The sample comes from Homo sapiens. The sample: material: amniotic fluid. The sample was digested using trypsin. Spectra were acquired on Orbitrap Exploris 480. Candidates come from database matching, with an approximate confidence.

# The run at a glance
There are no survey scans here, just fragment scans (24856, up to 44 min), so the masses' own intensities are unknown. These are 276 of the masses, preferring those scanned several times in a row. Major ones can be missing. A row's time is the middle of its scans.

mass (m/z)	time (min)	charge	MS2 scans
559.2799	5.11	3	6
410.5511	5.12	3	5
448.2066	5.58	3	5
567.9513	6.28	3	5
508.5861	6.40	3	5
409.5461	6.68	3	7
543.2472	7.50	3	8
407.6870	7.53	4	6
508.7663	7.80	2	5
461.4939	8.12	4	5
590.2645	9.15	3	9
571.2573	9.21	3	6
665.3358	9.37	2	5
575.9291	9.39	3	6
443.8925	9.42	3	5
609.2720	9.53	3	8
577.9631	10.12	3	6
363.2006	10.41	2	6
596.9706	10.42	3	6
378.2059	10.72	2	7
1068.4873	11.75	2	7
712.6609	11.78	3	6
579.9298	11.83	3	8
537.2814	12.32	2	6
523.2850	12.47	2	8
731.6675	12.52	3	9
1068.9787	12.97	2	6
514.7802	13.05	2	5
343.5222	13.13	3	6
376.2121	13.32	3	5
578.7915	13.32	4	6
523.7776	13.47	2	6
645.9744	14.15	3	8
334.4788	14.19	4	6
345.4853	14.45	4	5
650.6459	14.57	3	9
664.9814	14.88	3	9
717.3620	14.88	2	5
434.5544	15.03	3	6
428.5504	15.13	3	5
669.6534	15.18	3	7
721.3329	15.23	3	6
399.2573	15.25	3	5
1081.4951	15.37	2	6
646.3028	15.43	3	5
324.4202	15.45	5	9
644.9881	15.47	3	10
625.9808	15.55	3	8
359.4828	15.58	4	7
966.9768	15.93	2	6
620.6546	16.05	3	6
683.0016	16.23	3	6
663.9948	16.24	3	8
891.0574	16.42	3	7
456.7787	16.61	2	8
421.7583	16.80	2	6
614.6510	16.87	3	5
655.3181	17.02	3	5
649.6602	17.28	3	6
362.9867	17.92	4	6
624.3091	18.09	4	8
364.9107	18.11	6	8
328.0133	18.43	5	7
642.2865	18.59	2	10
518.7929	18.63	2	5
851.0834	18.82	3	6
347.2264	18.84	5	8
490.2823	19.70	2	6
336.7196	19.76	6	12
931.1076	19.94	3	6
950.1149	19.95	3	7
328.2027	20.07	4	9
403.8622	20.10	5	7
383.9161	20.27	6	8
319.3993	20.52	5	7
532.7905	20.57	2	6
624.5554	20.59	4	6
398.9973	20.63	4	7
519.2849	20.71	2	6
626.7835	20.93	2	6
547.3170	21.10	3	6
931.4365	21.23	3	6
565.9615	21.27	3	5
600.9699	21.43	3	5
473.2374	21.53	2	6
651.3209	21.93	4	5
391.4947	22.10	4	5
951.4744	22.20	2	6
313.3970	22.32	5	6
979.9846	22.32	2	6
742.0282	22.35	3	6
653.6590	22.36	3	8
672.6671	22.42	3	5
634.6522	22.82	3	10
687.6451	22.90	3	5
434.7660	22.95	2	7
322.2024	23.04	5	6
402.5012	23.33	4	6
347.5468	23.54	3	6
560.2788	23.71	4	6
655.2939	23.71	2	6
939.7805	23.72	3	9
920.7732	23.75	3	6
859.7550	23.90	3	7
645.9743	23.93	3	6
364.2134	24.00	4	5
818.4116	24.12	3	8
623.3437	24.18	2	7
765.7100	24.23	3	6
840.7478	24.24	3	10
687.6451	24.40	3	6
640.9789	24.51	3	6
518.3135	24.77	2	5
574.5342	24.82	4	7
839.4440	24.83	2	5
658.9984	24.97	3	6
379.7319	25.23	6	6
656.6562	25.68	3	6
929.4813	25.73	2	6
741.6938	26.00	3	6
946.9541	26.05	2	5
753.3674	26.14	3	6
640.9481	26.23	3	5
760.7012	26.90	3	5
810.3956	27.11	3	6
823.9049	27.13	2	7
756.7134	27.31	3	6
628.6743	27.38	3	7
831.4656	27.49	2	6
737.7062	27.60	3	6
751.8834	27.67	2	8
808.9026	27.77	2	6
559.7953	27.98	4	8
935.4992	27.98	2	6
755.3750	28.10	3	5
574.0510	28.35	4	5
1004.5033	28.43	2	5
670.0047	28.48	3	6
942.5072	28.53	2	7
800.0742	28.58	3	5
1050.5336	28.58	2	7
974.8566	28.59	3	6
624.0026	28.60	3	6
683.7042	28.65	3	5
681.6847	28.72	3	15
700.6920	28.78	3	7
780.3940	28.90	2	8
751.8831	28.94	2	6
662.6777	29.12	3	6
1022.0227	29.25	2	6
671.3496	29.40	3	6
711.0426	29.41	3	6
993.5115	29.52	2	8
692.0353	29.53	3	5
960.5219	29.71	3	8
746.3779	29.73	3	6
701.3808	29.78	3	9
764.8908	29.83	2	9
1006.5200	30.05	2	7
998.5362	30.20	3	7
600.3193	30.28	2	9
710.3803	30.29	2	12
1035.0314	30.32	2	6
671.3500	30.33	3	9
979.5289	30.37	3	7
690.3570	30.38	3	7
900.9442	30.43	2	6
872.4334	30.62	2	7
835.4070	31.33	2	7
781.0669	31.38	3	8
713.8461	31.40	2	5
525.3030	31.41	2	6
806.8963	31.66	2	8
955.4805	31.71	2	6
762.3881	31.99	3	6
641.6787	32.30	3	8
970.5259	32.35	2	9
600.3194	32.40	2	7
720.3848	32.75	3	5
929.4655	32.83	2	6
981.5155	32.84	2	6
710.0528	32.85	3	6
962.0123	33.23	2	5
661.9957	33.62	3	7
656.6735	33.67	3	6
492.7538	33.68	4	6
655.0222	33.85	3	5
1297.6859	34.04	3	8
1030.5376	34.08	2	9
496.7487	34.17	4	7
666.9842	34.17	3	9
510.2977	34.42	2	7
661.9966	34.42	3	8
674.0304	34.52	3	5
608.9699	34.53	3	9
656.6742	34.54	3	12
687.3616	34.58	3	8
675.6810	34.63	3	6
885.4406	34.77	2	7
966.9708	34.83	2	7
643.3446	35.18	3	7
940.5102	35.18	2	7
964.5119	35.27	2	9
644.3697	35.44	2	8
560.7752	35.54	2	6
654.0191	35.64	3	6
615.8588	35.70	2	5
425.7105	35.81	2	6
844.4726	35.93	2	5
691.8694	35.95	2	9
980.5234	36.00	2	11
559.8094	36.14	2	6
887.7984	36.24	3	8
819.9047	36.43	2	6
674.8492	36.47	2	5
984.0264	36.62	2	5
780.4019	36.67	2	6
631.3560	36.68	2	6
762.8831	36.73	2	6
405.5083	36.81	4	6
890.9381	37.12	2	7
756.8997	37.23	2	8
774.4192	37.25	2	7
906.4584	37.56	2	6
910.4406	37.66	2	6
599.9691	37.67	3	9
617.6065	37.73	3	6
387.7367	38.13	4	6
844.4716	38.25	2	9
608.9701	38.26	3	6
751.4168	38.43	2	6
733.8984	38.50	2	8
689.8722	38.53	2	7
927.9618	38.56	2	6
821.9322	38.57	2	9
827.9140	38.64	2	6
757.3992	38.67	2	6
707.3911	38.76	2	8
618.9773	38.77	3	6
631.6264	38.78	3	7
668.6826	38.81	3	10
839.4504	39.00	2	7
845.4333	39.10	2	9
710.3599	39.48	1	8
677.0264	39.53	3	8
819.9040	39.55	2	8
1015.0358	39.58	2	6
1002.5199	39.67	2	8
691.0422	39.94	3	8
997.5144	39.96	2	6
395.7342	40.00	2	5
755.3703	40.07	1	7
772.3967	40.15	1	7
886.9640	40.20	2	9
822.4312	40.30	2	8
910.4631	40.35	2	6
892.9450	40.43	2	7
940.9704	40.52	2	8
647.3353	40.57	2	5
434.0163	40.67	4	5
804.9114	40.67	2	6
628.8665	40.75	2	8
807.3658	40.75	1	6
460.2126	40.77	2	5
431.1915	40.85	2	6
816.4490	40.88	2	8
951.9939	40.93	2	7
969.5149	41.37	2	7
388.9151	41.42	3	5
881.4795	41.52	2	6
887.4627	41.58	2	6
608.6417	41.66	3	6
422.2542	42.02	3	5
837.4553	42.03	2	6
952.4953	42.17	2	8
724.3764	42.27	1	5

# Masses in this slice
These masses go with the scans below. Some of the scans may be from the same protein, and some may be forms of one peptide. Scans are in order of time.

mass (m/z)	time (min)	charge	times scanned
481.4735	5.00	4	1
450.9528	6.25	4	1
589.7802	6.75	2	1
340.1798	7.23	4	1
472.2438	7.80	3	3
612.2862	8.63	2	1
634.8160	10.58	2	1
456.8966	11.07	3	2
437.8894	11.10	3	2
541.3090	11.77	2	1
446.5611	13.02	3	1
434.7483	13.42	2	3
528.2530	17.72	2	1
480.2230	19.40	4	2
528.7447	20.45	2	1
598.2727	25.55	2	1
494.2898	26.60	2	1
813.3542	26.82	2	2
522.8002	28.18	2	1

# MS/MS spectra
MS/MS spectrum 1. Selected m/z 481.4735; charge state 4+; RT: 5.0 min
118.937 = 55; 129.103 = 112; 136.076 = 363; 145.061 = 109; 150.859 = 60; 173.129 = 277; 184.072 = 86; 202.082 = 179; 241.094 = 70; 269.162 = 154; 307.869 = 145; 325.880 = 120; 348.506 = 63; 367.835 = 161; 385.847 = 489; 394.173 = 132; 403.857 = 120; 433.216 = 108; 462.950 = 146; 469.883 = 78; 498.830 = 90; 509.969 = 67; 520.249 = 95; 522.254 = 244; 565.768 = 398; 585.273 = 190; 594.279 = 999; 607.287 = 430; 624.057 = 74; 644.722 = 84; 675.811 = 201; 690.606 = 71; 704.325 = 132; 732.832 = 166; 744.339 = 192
Rank 1: GGSISGGGYGSGGGKHSSGGGSR, confident
Fragment assignments: 136.08: imm(Y), 145.06: internal-GS, 184.07: b3-H2O, 202.08: b3, 348.51: y12³⁺, 433.22: y5, 469.88: y16³⁺, 520.25: y6, 522.25: y12²⁺, 565.77: y13²⁺, 585.27: y14-H2O²⁺, 594.28: y14²⁺, 607.29: y7, 675.81: y15²⁺, 704.33: y16²⁺, 732.83: y17²⁺, 744.34: y8

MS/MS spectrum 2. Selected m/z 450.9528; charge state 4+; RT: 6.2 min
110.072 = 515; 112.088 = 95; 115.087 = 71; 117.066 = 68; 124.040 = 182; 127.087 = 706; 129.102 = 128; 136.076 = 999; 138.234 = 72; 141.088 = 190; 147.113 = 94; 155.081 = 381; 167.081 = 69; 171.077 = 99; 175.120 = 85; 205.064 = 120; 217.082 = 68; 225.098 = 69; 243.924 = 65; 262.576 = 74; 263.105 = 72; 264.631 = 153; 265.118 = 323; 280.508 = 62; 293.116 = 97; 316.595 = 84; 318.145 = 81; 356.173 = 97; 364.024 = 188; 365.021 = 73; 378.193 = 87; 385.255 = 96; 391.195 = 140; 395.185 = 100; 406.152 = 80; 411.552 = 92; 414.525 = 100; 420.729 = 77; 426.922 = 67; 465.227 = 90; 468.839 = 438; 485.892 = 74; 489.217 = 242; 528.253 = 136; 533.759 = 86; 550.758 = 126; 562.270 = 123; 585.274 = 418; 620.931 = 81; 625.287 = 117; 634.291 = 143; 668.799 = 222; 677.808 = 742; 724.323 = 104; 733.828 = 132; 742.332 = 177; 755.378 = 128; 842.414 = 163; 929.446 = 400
Rank 1: GPYESGSGHSSGLGHRES, confident
Fragment assignments: 110.07: imm(H), 112.09: imm(R-NH3), 127.09: a2, 136.08: imm(Y), 155.08: b2, 217.08: y2-H2O, 225.10: internal-HS, 264.63: y4²⁺, 265.12: internal-YE-CO, 293.12: internal-YE, 318.15: b3, 356.17: y10³⁺, 378.19: y7²⁺, 391.20: y3, 465.23: y9²⁺, 528.25: y4, 533.76: y10²⁺, 562.27: y11²⁺, 585.27: y5, 625.29: y13-H2O²⁺, 634.29: y13²⁺, 668.80: y14-H2O²⁺, 677.81: y14²⁺, 733.83: y15-NH3²⁺, 742.33: y15²⁺, 755.38: y7, 842.41: y8, 929.45: y9

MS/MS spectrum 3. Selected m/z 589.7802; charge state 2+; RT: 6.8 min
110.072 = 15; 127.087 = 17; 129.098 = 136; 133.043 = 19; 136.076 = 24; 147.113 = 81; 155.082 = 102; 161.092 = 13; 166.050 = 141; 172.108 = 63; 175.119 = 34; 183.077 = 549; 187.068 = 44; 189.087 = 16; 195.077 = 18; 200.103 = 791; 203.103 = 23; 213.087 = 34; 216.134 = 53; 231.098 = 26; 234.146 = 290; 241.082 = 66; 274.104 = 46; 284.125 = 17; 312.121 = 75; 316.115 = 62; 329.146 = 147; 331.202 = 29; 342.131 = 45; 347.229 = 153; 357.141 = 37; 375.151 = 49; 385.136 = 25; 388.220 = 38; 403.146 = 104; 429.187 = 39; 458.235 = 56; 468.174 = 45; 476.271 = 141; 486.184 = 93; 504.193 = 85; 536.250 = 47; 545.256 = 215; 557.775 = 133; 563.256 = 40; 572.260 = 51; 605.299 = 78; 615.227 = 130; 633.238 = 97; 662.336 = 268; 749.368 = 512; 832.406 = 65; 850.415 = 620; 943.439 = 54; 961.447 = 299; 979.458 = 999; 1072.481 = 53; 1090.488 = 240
Rank 1: AQETSGEEISK, confident
Fragment assignments: 147.11: y1, 161.09: internal-TS-CO, 172.11: a2, 183.08: b2-NH3, 189.09: internal-TS, 200.10: b2, 203.10: internal-ET-CO, 213.09: internal-ET-H2O, 216.13: y2-H2O, 231.10: internal-ET, 234.15: y2, 274.10: internal-SGE, 312.12: b3-NH3, 316.12: internal-GEE, 329.15: b3, 347.23: y3, 375.15: internal-ETSG, 403.15: internal-SGEE, 476.27: y4, 545.26: y10-H2O²⁺, 662.34: y6, 749.37: y7, 832.41: y8-H2O, 850.42: y8, 961.45: y9-H2O, 979.46: y9, 1090.49: y10-NH3

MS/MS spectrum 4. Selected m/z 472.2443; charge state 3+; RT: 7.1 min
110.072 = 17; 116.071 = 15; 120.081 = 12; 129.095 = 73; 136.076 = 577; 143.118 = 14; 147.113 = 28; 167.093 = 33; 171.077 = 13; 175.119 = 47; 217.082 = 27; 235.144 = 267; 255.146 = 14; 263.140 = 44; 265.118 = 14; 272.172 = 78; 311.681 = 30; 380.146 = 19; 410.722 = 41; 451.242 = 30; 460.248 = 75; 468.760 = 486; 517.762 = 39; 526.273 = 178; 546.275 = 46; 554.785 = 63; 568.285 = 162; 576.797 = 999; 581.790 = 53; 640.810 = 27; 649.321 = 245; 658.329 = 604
Rank 1: VYTDVNTH[Carbamidomethyl]RPR, likely
Fragment assignments: 110.07: imm(H), 136.08: imm(Y), 175.12: y1, 217.08: internal-TD, 235.14: a2, 255.15: y2-NH3, 263.14: b2, 265.12: internal-YT, 272.17: y2, 311.68: y4²⁺, 380.15: internal-YTD, 460.25: y7-NH3²⁺, 468.76: y7²⁺, 517.76: y8-NH3²⁺, 526.27: y8²⁺, 568.29: y9-NH3²⁺, 576.80: y9²⁺, 649.32: y10-H2O²⁺, 658.33: y10²⁺

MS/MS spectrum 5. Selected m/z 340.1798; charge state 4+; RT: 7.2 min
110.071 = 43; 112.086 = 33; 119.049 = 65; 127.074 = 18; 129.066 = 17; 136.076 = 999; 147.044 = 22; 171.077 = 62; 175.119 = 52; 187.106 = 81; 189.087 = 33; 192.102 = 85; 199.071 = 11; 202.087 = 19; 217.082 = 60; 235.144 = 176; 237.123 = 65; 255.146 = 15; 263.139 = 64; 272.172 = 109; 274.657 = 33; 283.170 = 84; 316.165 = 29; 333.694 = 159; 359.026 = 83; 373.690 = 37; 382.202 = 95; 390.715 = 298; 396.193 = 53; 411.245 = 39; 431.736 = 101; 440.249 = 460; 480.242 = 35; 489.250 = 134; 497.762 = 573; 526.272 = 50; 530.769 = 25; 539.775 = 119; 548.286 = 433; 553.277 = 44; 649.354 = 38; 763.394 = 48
Rank 1: VYTDVNTHRPR, confident
Fragment assignments: 110.07: imm(H), 112.09: imm(R-NH3), 136.08: imm(Y), 175.12: y1, 189.09: internal-TD-CO, 199.07: internal-TD-H2O, 217.08: internal-TD, 235.14: a2, 255.15: y2-NH3, 263.14: b2, 272.17: y2, 274.66: y4-NH3²⁺, 283.17: y4²⁺, 333.69: y5²⁺, 382.20: y6-NH3²⁺, 390.72: y6²⁺, 411.25: y3-NH3, 431.74: y7-NH3²⁺, 440.25: y7²⁺, 489.25: y8-NH3²⁺, 497.76: y8²⁺, 539.78: y9-NH3²⁺, 548.29: y9²⁺, 649.35: y5-NH3, 763.39: y6-NH3

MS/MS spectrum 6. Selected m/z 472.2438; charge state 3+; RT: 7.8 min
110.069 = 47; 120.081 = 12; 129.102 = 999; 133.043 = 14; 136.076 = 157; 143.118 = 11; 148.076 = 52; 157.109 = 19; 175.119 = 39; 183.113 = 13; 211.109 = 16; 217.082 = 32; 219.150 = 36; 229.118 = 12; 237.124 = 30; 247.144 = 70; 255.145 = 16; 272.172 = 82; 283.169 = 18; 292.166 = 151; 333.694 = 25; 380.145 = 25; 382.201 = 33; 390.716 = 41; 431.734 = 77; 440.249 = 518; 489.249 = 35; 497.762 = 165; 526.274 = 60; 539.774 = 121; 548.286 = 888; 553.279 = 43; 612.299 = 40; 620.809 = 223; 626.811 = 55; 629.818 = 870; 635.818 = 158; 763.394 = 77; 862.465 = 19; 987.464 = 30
Rank 1: no reliable match

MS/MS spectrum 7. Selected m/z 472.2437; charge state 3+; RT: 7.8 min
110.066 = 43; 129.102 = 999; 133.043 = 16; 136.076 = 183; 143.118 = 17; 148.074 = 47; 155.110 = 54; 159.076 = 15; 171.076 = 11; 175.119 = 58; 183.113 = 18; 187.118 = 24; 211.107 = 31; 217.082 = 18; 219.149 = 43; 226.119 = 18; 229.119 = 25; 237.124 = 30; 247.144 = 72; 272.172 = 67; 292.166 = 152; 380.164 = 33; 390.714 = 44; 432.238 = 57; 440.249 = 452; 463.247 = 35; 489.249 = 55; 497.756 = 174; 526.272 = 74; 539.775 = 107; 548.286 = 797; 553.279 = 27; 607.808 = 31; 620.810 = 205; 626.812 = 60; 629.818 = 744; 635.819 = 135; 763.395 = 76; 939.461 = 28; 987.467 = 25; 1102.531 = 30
Rank 1: none found

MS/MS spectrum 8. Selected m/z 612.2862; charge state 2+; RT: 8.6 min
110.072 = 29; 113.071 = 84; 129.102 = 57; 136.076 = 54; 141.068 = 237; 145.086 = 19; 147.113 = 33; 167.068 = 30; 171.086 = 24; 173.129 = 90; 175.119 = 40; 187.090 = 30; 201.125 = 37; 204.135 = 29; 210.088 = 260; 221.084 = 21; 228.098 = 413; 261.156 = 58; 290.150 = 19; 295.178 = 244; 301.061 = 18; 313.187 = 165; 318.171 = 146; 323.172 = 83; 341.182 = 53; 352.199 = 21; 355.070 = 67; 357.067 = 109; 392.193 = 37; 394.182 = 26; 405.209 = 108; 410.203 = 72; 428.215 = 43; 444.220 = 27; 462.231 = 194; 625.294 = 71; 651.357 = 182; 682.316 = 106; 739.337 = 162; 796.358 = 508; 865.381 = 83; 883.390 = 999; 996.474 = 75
Rank 1: [Delta:H(2)C(2)]-GGSISGGGYGSGGGK, probable
Fragment assignments: 113.07: a2, 129.10: y1-H2O, 136.08: imm(Y), 141.07: b2, 147.11: y1, 173.13: internal-SI-CO, 201.13: internal-SI, 204.14: y2, 210.09: b3-H2O, 228.10: b3, 261.16: y3, 313.19: a4, 323.17: b4-H2O, 341.18: b4, 405.21: y5, 410.20: b5-H2O, 428.22: b5, 444.22: y6-H2O, 462.23: y6, 625.29: y7, 682.32: y8, 739.34: y9, 796.36: y10, 865.38: y11-H2O, 883.39: y11, 996.47: y12

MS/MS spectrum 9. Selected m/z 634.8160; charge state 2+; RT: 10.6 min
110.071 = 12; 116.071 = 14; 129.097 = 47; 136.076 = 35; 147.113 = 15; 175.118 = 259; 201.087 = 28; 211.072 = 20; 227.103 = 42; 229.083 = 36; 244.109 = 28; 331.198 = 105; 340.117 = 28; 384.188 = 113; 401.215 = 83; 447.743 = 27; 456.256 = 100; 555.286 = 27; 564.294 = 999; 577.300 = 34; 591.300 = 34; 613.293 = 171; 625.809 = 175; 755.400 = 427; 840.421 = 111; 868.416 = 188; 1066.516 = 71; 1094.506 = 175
Rank 1: [Delta:H(2)C(2)]-DSERPSGIPER, probable
Fragment assignments: 175.12: y1, 201.09: a2, 211.07: b2-H2O, 227.10: internal-PE, 229.08: b2, 340.12: b3-H2O, 384.19: y3-NH3, 401.22: y3, 447.74: y8-NH3²⁺, 456.26: y8²⁺, 555.29: y10-H2O²⁺, 564.29: y10²⁺, 625.81: prec-H2O²⁺, 755.40: y7, 840.42: a8, 868.42: b8, 1066.52: a10, 1094.51: b10

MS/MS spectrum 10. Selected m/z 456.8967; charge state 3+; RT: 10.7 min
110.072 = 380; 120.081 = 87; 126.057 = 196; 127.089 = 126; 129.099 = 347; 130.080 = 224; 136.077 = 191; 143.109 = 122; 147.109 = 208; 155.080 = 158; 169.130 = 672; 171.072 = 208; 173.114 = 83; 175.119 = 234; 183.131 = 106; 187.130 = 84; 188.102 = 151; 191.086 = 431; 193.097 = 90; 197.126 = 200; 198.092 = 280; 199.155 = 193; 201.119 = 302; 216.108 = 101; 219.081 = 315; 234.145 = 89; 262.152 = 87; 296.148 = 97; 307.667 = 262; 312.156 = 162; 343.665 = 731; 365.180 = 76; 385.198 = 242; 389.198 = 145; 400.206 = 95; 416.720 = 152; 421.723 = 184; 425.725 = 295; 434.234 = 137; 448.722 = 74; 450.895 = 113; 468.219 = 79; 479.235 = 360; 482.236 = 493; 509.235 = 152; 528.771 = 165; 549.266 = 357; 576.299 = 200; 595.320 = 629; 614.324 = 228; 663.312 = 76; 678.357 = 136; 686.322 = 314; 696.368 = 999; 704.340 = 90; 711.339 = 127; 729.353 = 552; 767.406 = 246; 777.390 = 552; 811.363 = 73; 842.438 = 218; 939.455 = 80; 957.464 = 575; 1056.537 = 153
Rank 1: QSPVDIDTH[Carbamidomethyl]TAK, unlikely
Fragment assignments: 110.07: imm(H), 188.10: a2, 307.67: y5²⁺, 312.16: internal-PVD, 365.18: y6²⁺, 385.20: y10³⁺, 421.72: y7²⁺, 450.90: prec-H2O³⁺, 468.22: internal-TH[Carbamidomethyl]TA, 479.24: y8²⁺, 509.24: b5-H2O, 528.77: y9²⁺, 614.32: y5, 711.34: y6-H2O, 729.35: y6, 842.44: y7, 939.46: y8-H2O, 957.46: y8, 1056.54: y9

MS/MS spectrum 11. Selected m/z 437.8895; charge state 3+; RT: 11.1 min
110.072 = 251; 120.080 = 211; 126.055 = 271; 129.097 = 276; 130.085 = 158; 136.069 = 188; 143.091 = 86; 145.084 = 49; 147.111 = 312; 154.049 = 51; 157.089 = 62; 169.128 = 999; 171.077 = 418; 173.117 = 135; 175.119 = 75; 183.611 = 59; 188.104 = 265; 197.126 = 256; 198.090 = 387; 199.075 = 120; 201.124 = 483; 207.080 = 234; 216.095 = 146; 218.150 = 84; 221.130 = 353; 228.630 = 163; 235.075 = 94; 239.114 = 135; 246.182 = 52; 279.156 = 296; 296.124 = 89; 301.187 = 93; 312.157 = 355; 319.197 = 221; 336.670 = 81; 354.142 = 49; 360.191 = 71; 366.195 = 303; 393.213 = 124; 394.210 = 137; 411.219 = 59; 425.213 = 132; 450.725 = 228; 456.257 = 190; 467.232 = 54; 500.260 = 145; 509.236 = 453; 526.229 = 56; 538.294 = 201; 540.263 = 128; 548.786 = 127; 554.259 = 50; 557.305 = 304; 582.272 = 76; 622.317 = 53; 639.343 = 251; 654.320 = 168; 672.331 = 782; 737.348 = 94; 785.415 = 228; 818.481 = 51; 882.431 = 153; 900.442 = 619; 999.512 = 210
Rank 1: QSPVDIDTHTAK, confident
Fragment assignments: 110.07: imm(H), 130.09: y1-NH3, 147.11: y1, 188.10: a2, 198.09: b2-H2O, 201.12: y2-NH3, 216.10: b2, 218.15: y2, 228.63: y4²⁺, 239.11: internal-TH, 279.16: y5²⁺, 296.12: b3-NH3, 301.19: y3-H2O, 312.16: internal-PVD, 319.20: y3, 336.67: y6²⁺, 354.14: internal-DTH, 366.20: y10³⁺, 393.21: y7²⁺, 394.21: b4-H2O, 450.73: y8²⁺, 456.26: y4, 500.26: y9²⁺, 509.24: b5-H2O, 540.26: internal-PVDID, 548.79: y10²⁺, 557.31: y5, 622.32: b6-H2O, 654.32: y6-H2O, 672.33: y6, 737.35: b7-H2O, 785.42: y7, 882.43: y8-H2O, 900.44: y8, 999.51: y9

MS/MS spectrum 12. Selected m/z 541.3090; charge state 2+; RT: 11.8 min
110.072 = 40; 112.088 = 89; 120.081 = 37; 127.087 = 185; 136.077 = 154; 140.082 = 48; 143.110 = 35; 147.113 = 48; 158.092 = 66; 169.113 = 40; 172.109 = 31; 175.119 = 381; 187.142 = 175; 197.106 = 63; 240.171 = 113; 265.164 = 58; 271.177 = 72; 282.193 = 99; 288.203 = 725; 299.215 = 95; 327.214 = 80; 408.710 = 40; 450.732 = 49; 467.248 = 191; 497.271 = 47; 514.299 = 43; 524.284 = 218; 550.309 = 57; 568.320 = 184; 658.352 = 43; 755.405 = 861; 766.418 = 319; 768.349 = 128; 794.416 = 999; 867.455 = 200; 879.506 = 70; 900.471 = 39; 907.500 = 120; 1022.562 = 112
Rank 1: [Carbamidomethyl]-RIPGSPEIR, likely
Fragment assignments: 112.09: imm(R-NH3), 158.09: y1-NH3, 175.12: y1, 271.18: y2-NH3, 288.20: y2, 327.21: b2, 497.27: y4-NH3, 514.30: y4, 550.31: b5-H2O, 568.32: b5, 658.35: y6, 755.41: y7, 766.42: a7, 794.42: b7, 879.51: a8, 907.50: b8

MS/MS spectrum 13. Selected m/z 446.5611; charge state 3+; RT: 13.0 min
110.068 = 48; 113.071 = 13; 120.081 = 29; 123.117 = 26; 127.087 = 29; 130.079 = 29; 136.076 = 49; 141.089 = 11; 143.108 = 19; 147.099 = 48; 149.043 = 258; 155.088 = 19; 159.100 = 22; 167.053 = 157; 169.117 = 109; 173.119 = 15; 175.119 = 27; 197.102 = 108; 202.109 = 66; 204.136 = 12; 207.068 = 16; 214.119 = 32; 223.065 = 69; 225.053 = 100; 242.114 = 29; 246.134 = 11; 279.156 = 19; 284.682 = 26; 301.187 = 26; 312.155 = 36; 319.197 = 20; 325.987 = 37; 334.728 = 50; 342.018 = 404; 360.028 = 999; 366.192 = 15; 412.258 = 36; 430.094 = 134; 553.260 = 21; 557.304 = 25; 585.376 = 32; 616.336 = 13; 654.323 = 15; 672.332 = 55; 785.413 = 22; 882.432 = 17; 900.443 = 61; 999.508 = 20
Rank 1: [Delta:H(2)C(2)]-QSPVDIDTHTAK, possible
Fragment assignments: 127.09: a1, 214.12: a2, 242.11: b2, 279.16: y5²⁺, 301.19: y3-H2O, 319.20: y3, 366.19: y10³⁺, 553.26: b5, 557.30: y5, 654.32: y6-H2O, 672.33: y6, 785.41: y7, 882.43: b8, 900.44: y8, 999.51: y9

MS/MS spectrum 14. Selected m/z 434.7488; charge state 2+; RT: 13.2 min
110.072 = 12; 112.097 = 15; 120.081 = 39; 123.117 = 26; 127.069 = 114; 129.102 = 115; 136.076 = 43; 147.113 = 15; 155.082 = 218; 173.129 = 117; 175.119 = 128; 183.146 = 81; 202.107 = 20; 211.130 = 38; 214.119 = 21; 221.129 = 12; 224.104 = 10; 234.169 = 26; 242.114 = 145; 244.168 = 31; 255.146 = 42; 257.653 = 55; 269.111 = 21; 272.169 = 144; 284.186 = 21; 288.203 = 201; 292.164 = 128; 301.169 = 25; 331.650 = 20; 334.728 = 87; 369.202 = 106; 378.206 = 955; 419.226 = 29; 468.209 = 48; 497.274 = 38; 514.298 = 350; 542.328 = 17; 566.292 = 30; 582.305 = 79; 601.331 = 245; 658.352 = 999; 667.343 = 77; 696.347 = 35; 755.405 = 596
Rank 1: IPGSPEIR, confident
Fragment assignments: 155.08: internal-PG, 175.12: y1, 224.10: internal-PGS-H2O, 242.11: internal-PGS, 257.65: y4²⁺, 288.20: y2, 292.16: y5-H2O²⁺, 301.17: y5²⁺, 369.20: y7-H2O²⁺, 378.21: y7²⁺, 468.21: internal-PGSPE, 497.27: y4-NH3, 514.30: y4, 601.33: y5, 658.35: y6, 755.41: y7

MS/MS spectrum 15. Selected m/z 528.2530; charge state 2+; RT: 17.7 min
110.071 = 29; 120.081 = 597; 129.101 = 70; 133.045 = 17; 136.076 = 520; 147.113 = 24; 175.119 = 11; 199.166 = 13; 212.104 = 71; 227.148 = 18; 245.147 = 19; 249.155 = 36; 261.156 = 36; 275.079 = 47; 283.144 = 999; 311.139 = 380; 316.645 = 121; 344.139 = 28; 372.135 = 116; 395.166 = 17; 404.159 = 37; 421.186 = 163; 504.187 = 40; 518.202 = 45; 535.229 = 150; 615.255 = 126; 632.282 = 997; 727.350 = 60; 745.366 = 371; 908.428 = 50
Rank 1: FYLPNC[Carbamidomethyl]NK, confident
Fragment assignments: 120.08: imm(F), 129.10: y1-H2O, 136.08: imm(Y), 147.11: y1, 212.10: internal-PN, 261.16: y2, 275.08: internal-NC[Carbamidomethyl], 283.14: a2, 311.14: b2, 316.65: y5²⁺, 372.14: internal-PNC[Carbamidomethyl], 404.16: y3-NH3, 421.19: y3, 518.20: y4-NH3, 535.23: y4, 615.26: y5-NH3, 632.28: y5, 745.37: y6, 908.43: y7

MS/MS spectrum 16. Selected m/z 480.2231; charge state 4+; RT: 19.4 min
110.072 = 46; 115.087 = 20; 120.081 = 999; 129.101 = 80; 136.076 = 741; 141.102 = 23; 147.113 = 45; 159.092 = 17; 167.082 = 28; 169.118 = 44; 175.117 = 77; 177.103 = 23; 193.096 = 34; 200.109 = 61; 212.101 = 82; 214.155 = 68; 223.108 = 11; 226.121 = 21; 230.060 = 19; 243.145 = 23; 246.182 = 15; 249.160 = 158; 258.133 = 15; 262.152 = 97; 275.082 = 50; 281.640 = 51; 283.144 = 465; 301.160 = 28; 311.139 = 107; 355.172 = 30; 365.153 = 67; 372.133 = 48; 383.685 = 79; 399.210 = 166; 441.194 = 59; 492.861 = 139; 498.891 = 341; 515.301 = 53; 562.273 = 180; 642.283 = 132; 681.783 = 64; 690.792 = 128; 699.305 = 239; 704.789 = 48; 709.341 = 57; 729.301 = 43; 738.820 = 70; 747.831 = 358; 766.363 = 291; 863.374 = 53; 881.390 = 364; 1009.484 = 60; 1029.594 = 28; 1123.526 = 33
Against scan 15, this peptide measures about 862.37 Da heavier. Shared peaks include that scan's b2. Moved by the same mass, divided by the ion's charge: scan 15's y1 to 1009.48 (y8 here), y2 to 1123.53 (y9 here), y5²⁺ to 747.83 (y12²⁺ here).
Rank 1: FYLPNC[Carbamidomethyl]NKN[Deamidated]GFYHSR, confident
Fragment assignments: 110.07: imm(H), 120.08: imm(F), 136.08: imm(Y), 175.12: y1, 200.11: y3²⁺, 212.10: internal-PN, 243.15: internal-NK, 262.15: y2, 275.08: internal-NC[Carbamidomethyl], 281.64: y4²⁺, 283.14: a2, 311.14: b2, 355.17: y5²⁺, 372.13: internal-PNC[Carbamidomethyl], 383.69: y6²⁺, 399.21: y3, 498.89: y12³⁺, 562.27: y4, 642.28: y10²⁺, 690.79: y11-NH3²⁺, 699.31: y11²⁺, 709.34: y5, 729.30: internal-PNC[Carbamidomethyl]NKN[Deamidated], 738.82: y12-H2O²⁺, 747.83: y12²⁺, 766.36: y6, 863.37: y7-H2O, 881.39: y7, 1009.48: y8, 1123.53: y9

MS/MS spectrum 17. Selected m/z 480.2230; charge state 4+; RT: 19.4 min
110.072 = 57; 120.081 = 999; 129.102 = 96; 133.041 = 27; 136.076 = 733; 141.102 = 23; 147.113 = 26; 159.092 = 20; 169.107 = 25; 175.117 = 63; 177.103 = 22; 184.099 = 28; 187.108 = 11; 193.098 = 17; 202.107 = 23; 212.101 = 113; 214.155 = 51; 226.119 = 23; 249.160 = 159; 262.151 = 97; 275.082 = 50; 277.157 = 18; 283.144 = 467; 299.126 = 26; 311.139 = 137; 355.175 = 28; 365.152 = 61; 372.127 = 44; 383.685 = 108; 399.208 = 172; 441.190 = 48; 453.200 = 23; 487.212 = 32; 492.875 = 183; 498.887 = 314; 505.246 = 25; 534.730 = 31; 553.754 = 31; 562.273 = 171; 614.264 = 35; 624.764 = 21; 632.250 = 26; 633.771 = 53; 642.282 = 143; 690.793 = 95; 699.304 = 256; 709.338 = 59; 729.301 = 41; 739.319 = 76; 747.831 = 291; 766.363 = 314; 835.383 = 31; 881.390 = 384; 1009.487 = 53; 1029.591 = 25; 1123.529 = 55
The same precursor as scan 16 and at about the same time. Shared peaks include scan 16's y6²⁺, y7, y8, y9, y10²⁺, y11²⁺, y12²⁺ and y12³⁺.
Rank 1: FYLPNC[Carbamidomethyl]NKN[Deamidated]GFYHSR, confident
Fragment assignments: 110.07: imm(H), 120.08: imm(F), 133.04: imm(C(cam)), 136.08: imm(Y), 175.12: y1, 212.10: internal-PN, 249.16: internal-YL-CO, 262.15: y2, 275.08: internal-NC[Carbamidomethyl], 277.16: internal-YL, 283.14: a2, 311.14: b2, 355.18: y5²⁺, 383.69: y6²⁺, 399.21: y3, 498.89: y12³⁺, 505.25: y8²⁺, 553.75: y9-NH3²⁺, 562.27: y4, 633.77: y10-NH3²⁺, 642.28: y10²⁺, 690.79: y11-NH3²⁺, 699.30: y11²⁺, 709.34: y5, 729.30: internal-PNC[Carbamidomethyl]NKN[Deamidated], 739.32: y12-NH3²⁺, 747.83: y12²⁺, 766.36: y6, 881.39: y7, 1009.49: y8, 1123.53: y9

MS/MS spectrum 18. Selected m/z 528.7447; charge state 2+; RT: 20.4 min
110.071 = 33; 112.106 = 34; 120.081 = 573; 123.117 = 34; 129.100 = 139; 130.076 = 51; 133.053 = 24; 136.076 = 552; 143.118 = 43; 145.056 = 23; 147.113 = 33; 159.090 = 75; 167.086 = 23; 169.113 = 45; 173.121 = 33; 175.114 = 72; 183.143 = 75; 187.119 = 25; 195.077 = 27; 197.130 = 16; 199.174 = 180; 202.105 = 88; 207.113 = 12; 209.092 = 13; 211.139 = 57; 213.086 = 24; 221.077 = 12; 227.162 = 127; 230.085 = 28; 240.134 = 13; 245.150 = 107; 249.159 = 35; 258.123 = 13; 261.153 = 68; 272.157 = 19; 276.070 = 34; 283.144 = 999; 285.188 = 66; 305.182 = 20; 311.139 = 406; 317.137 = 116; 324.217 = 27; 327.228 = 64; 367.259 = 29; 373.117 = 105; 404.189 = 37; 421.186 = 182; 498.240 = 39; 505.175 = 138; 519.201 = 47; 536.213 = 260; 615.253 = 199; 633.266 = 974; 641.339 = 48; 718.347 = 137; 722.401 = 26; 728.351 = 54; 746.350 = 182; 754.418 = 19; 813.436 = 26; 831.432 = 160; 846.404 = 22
Relative to scan 15, this peptide measures about 0.98 Da heavier. The peaks in common include scan 15's b2, y1, y2 and y3. Shifted by that mass, divided by the ion's charge: scan 15's y4 to 536.21, y5 to 633.27, y5²⁺ to 317.14, y6 to 746.35.
Rank 1: FYLPN[Deamidated]C[Carbamidomethyl]NK, confident
Fragment assignments: 120.08: imm(F), 136.08: imm(Y), 147.11: y1, 213.09: internal-PN[Deamidated], 261.15: y2, 283.14: a2, 311.14: b2, 317.14: y5²⁺, 373.12: internal-PN[Deamidated]C[Carbamidomethyl], 421.19: y3, 536.21: y4, 633.27: y5, 746.35: y6

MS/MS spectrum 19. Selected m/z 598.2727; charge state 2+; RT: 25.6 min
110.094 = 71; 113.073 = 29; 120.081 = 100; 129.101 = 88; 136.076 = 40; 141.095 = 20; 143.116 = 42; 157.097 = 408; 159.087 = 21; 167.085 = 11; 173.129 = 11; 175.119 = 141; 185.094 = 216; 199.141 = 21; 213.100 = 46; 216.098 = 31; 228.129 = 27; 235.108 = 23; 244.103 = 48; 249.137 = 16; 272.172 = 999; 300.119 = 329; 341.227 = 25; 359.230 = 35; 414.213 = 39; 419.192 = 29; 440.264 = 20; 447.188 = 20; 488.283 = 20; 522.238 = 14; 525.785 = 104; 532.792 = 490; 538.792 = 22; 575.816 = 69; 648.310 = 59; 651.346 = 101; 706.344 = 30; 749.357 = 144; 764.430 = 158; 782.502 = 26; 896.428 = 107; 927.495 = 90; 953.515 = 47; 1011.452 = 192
Rank 1: [Delta:H(2)C(2)]-SADFTNFDPR, probable
Fragment assignments: 120.08: imm(F), 157.10: a2, 175.12: y1, 185.09: b2, 216.10: internal-TN, 272.17: y2, 300.12: b3, 419.19: a4, 447.19: b4, 648.31: y5, 749.36: y6, 896.43: y7, 1011.45: y8

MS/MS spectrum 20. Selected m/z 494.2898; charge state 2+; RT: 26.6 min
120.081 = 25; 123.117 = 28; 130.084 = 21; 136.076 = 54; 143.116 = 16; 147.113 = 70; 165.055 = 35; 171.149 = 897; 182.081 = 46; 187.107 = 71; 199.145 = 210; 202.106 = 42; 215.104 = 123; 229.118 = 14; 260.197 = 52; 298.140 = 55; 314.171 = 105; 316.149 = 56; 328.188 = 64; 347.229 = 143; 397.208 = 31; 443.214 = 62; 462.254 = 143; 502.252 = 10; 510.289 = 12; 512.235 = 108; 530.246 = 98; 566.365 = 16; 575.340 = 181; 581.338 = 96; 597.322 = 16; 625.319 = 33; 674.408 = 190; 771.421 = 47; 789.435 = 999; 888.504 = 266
Rank 1: VVDVLDSIK, confident
Fragment assignments: 147.11: y1, 171.15: a2, 187.11: internal-VD-CO, 199.15: b2, 215.10: internal-VD, 229.12: internal-LD, 260.20: y2, 298.14: internal-LDS-H2O, 314.17: b3, 316.15: internal-LDS, 328.19: internal-DVL, 347.23: y3, 443.21: internal-DVLD, 462.25: y4, 575.34: y5, 674.41: y6, 771.42: y7-H2O, 789.44: y7, 888.50: y8

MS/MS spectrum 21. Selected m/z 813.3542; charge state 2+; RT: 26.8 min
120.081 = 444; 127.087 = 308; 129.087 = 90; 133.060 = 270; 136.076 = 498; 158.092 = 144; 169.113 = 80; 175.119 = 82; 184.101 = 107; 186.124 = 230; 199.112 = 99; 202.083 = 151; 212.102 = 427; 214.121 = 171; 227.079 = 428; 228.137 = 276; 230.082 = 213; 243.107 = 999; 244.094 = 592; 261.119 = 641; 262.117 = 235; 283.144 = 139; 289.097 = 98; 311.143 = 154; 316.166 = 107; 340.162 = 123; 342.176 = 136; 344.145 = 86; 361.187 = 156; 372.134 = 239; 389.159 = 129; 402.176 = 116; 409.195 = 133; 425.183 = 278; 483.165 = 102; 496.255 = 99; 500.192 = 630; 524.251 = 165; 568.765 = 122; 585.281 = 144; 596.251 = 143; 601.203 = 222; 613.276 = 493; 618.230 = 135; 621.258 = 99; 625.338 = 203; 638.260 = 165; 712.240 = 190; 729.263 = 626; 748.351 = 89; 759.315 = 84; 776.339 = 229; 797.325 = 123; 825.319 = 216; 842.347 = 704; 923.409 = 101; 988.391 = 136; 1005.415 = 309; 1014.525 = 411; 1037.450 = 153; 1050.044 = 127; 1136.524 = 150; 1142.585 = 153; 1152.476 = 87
Rank 1: [Carbamidomethyl]-GDPNC[Carbamidomethyl]QIYFNVQN, possible; GD[Carbamidomethyl]PNC[Carbamidomethyl]QIYFNVQN, unlikely
Positional isomers that this scan does not fully resolve.
Fragment assignments (first sequence): 120.08: imm(F), 133.06: y1, 136.08: imm(Y), 202.08: a2, 243.11: y2-H2O, 244.09: y2-NH3, 261.12: y2, 342.18: y3-H2O, 361.19: internal-FNV, 372.13: internal-PNC[Carbamidomethyl], 425.18: internal-YFN, 500.19: internal-PNC[Carbamidomethyl]Q, 524.25: internal-YFNV, 601.20: b5, 613.28: internal-PNC[Carbamidomethyl]QI, 712.24: b6-NH3, 729.26: b6, 776.34: internal-PNC[Carbamidomethyl]QIY, 825.32: b7-NH3, 842.35: b7, 988.39: b8-NH3, 1005.42: b8, 1152.48: b9

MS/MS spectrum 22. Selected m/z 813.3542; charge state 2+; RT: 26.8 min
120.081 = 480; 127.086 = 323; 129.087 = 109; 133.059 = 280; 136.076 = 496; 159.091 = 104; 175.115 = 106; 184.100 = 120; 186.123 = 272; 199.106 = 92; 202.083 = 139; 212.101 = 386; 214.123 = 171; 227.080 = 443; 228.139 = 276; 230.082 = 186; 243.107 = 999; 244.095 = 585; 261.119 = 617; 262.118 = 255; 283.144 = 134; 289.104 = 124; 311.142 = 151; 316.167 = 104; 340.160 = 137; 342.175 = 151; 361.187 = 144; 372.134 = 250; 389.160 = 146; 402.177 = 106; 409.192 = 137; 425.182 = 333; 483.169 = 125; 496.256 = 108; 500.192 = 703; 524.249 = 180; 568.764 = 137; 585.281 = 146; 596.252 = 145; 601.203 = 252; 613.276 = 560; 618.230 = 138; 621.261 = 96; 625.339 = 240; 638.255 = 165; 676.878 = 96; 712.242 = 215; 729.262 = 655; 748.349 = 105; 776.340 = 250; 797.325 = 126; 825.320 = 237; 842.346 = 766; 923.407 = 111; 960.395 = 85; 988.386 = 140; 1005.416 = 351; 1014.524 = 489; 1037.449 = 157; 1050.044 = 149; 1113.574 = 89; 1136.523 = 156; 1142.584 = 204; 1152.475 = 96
Rank 1: [Carbamidomethyl]-GDPNC[Carbamidomethyl]QIYFNVQN, possible; GD[Carbamidomethyl]PNC[Carbamidomethyl]QIYFNVQN, unlikely
Positional isomers that this scan does not fully resolve.
Fragment assignments (first sequence): 120.08: imm(F), 133.06: y1, 136.08: imm(Y), 202.08: a2, 243.11: y2-H2O, 244.10: y2-NH3, 261.12: y2, 342.18: y3-H2O, 361.19: internal-FNV, 372.13: internal-PNC[Carbamidomethyl], 425.18: internal-YFN, 500.19: internal-PNC[Carbamidomethyl]Q, 524.25: internal-YFNV, 601.20: b5, 613.28: internal-PNC[Carbamidomethyl]QI, 712.24: b6-NH3, 729.26: b6, 776.34: internal-PNC[Carbamidomethyl]QIY, 825.32: b7-NH3, 842.35: b7, 988.39: b8-NH3, 1005.42: b8, 1152.48: b9

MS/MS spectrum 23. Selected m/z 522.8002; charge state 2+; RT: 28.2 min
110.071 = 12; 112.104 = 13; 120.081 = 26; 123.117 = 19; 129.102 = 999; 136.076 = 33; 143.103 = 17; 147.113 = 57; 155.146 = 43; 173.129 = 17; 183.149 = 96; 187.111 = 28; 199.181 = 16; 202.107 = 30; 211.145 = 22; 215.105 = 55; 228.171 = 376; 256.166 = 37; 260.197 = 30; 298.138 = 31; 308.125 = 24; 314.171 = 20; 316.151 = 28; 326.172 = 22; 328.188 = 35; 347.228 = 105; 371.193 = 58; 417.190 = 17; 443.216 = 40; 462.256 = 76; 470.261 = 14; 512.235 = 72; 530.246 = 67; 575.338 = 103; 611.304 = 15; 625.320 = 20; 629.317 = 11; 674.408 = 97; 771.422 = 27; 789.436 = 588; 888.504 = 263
Against scan 20, this peptide measures about 57.02 Da heavier. Shared peaks include that scan's y1, y2, y3, y4, y5, y6, y7 and y8. Moved by the same mass: that scan's b2 to 256.17, b3 to 371.19.
Rank 1: [Carbamidomethyl]-VVDVLDSIK, probable
Fragment assignments: 129.10: a1, 147.11: y1, 215.11: internal-VD, 228.17: a2, 256.17: b2, 260.20: y2, 298.14: internal-LDS-H2O, 314.17: internal-VDV, 316.15: internal-LDS, 328.19: internal-DVL, 347.23: y3, 371.19: b3, 443.22: internal-DVLD, 462.26: y4, 470.26: b4, 575.34: y5, 674.41: y6, 771.42: y7-H2O, 789.44: y7, 888.50: y8

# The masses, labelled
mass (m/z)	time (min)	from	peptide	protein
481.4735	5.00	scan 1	GGSISGGGYGSGGGKHSSGGGSR	KRT2 (or a close relative), a contaminant
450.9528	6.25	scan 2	GPYESGSGHSSGLGHRES	HRNR, a contaminant
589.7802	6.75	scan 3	AQETSGEEISK	IGFBP1
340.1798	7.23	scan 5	VYTDVNTHRPR	CSNK2A1 (or a close relative)
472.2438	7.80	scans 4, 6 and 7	VYTDVNTH[Carbamidomethyl]RPR (uncertain)	CSNK2A1 (or a close relative), if the peptide is right
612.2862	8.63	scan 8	[Delta:H(2)C(2)]-GGSISGGGYGSGGGK	KRT2 (or a close relative), a contaminant
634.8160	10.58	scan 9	[Delta:H(2)C(2)]-DSERPSGIPER	IGLV3-25 (or a close relative)
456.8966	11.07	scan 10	QSPVDIDTH[Carbamidomethyl]TAK (only a guess)	CA2, if the peptide is right
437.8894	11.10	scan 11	QSPVDIDTHTAK	CA2
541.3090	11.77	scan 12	[Carbamidomethyl]-RIPGSPEIR (uncertain)	IGFBP1, if the peptide is right
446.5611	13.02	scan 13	[Delta:H(2)C(2)]-QSPVDIDTHTAK (only a guess)	CA2, if the peptide is right
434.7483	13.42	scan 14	IPGSPEIR	IGFBP1
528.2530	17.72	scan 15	FYLPNC[Carbamidomethyl]NK	IGFBP1
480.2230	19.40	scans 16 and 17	FYLPNC[Carbamidomethyl]NKN[Deamidated]GFYHSR	IGFBP1
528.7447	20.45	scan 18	FYLPN[Deamidated]C[Carbamidomethyl]NK	IGFBP1
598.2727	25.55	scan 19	[Delta:H(2)C(2)]-SADFTNFDPR	CA2
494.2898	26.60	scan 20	VVDVLDSIK	CA2
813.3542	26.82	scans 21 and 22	[Carbamidomethyl]-GDPNC[Carbamidomethyl]QIYFNVQN (only a guess)	IGFBP1, if the peptide is right
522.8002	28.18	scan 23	[Carbamidomethyl]-VVDVLDSIK	CA2

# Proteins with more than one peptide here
- Scans 1 and 8: 2 peptides of Keratin, type II cytoskeletal 2 epidermal (KRT2, P35908), a common contaminant. These scans cover residues 581-603 of its 639 residues.
- Scans 3, 14, 15, 16, 17 and 18: 4 peptides of Insulin-like growth factor-binding protein 1 (IGFBP1, P08833). These scans cover residues 190-215 and 239-246 of its 259 residues. Scans 12, 21 and 22 may belong here too.
- Scans 11, 19, 20 and 23: 3 peptides of Carbonic anhydrase 2 (CA2, P00918). These scans cover residues 28-39, 159-167 and 172-181 of its 260 residues. Scans 10 and 13 may belong here too.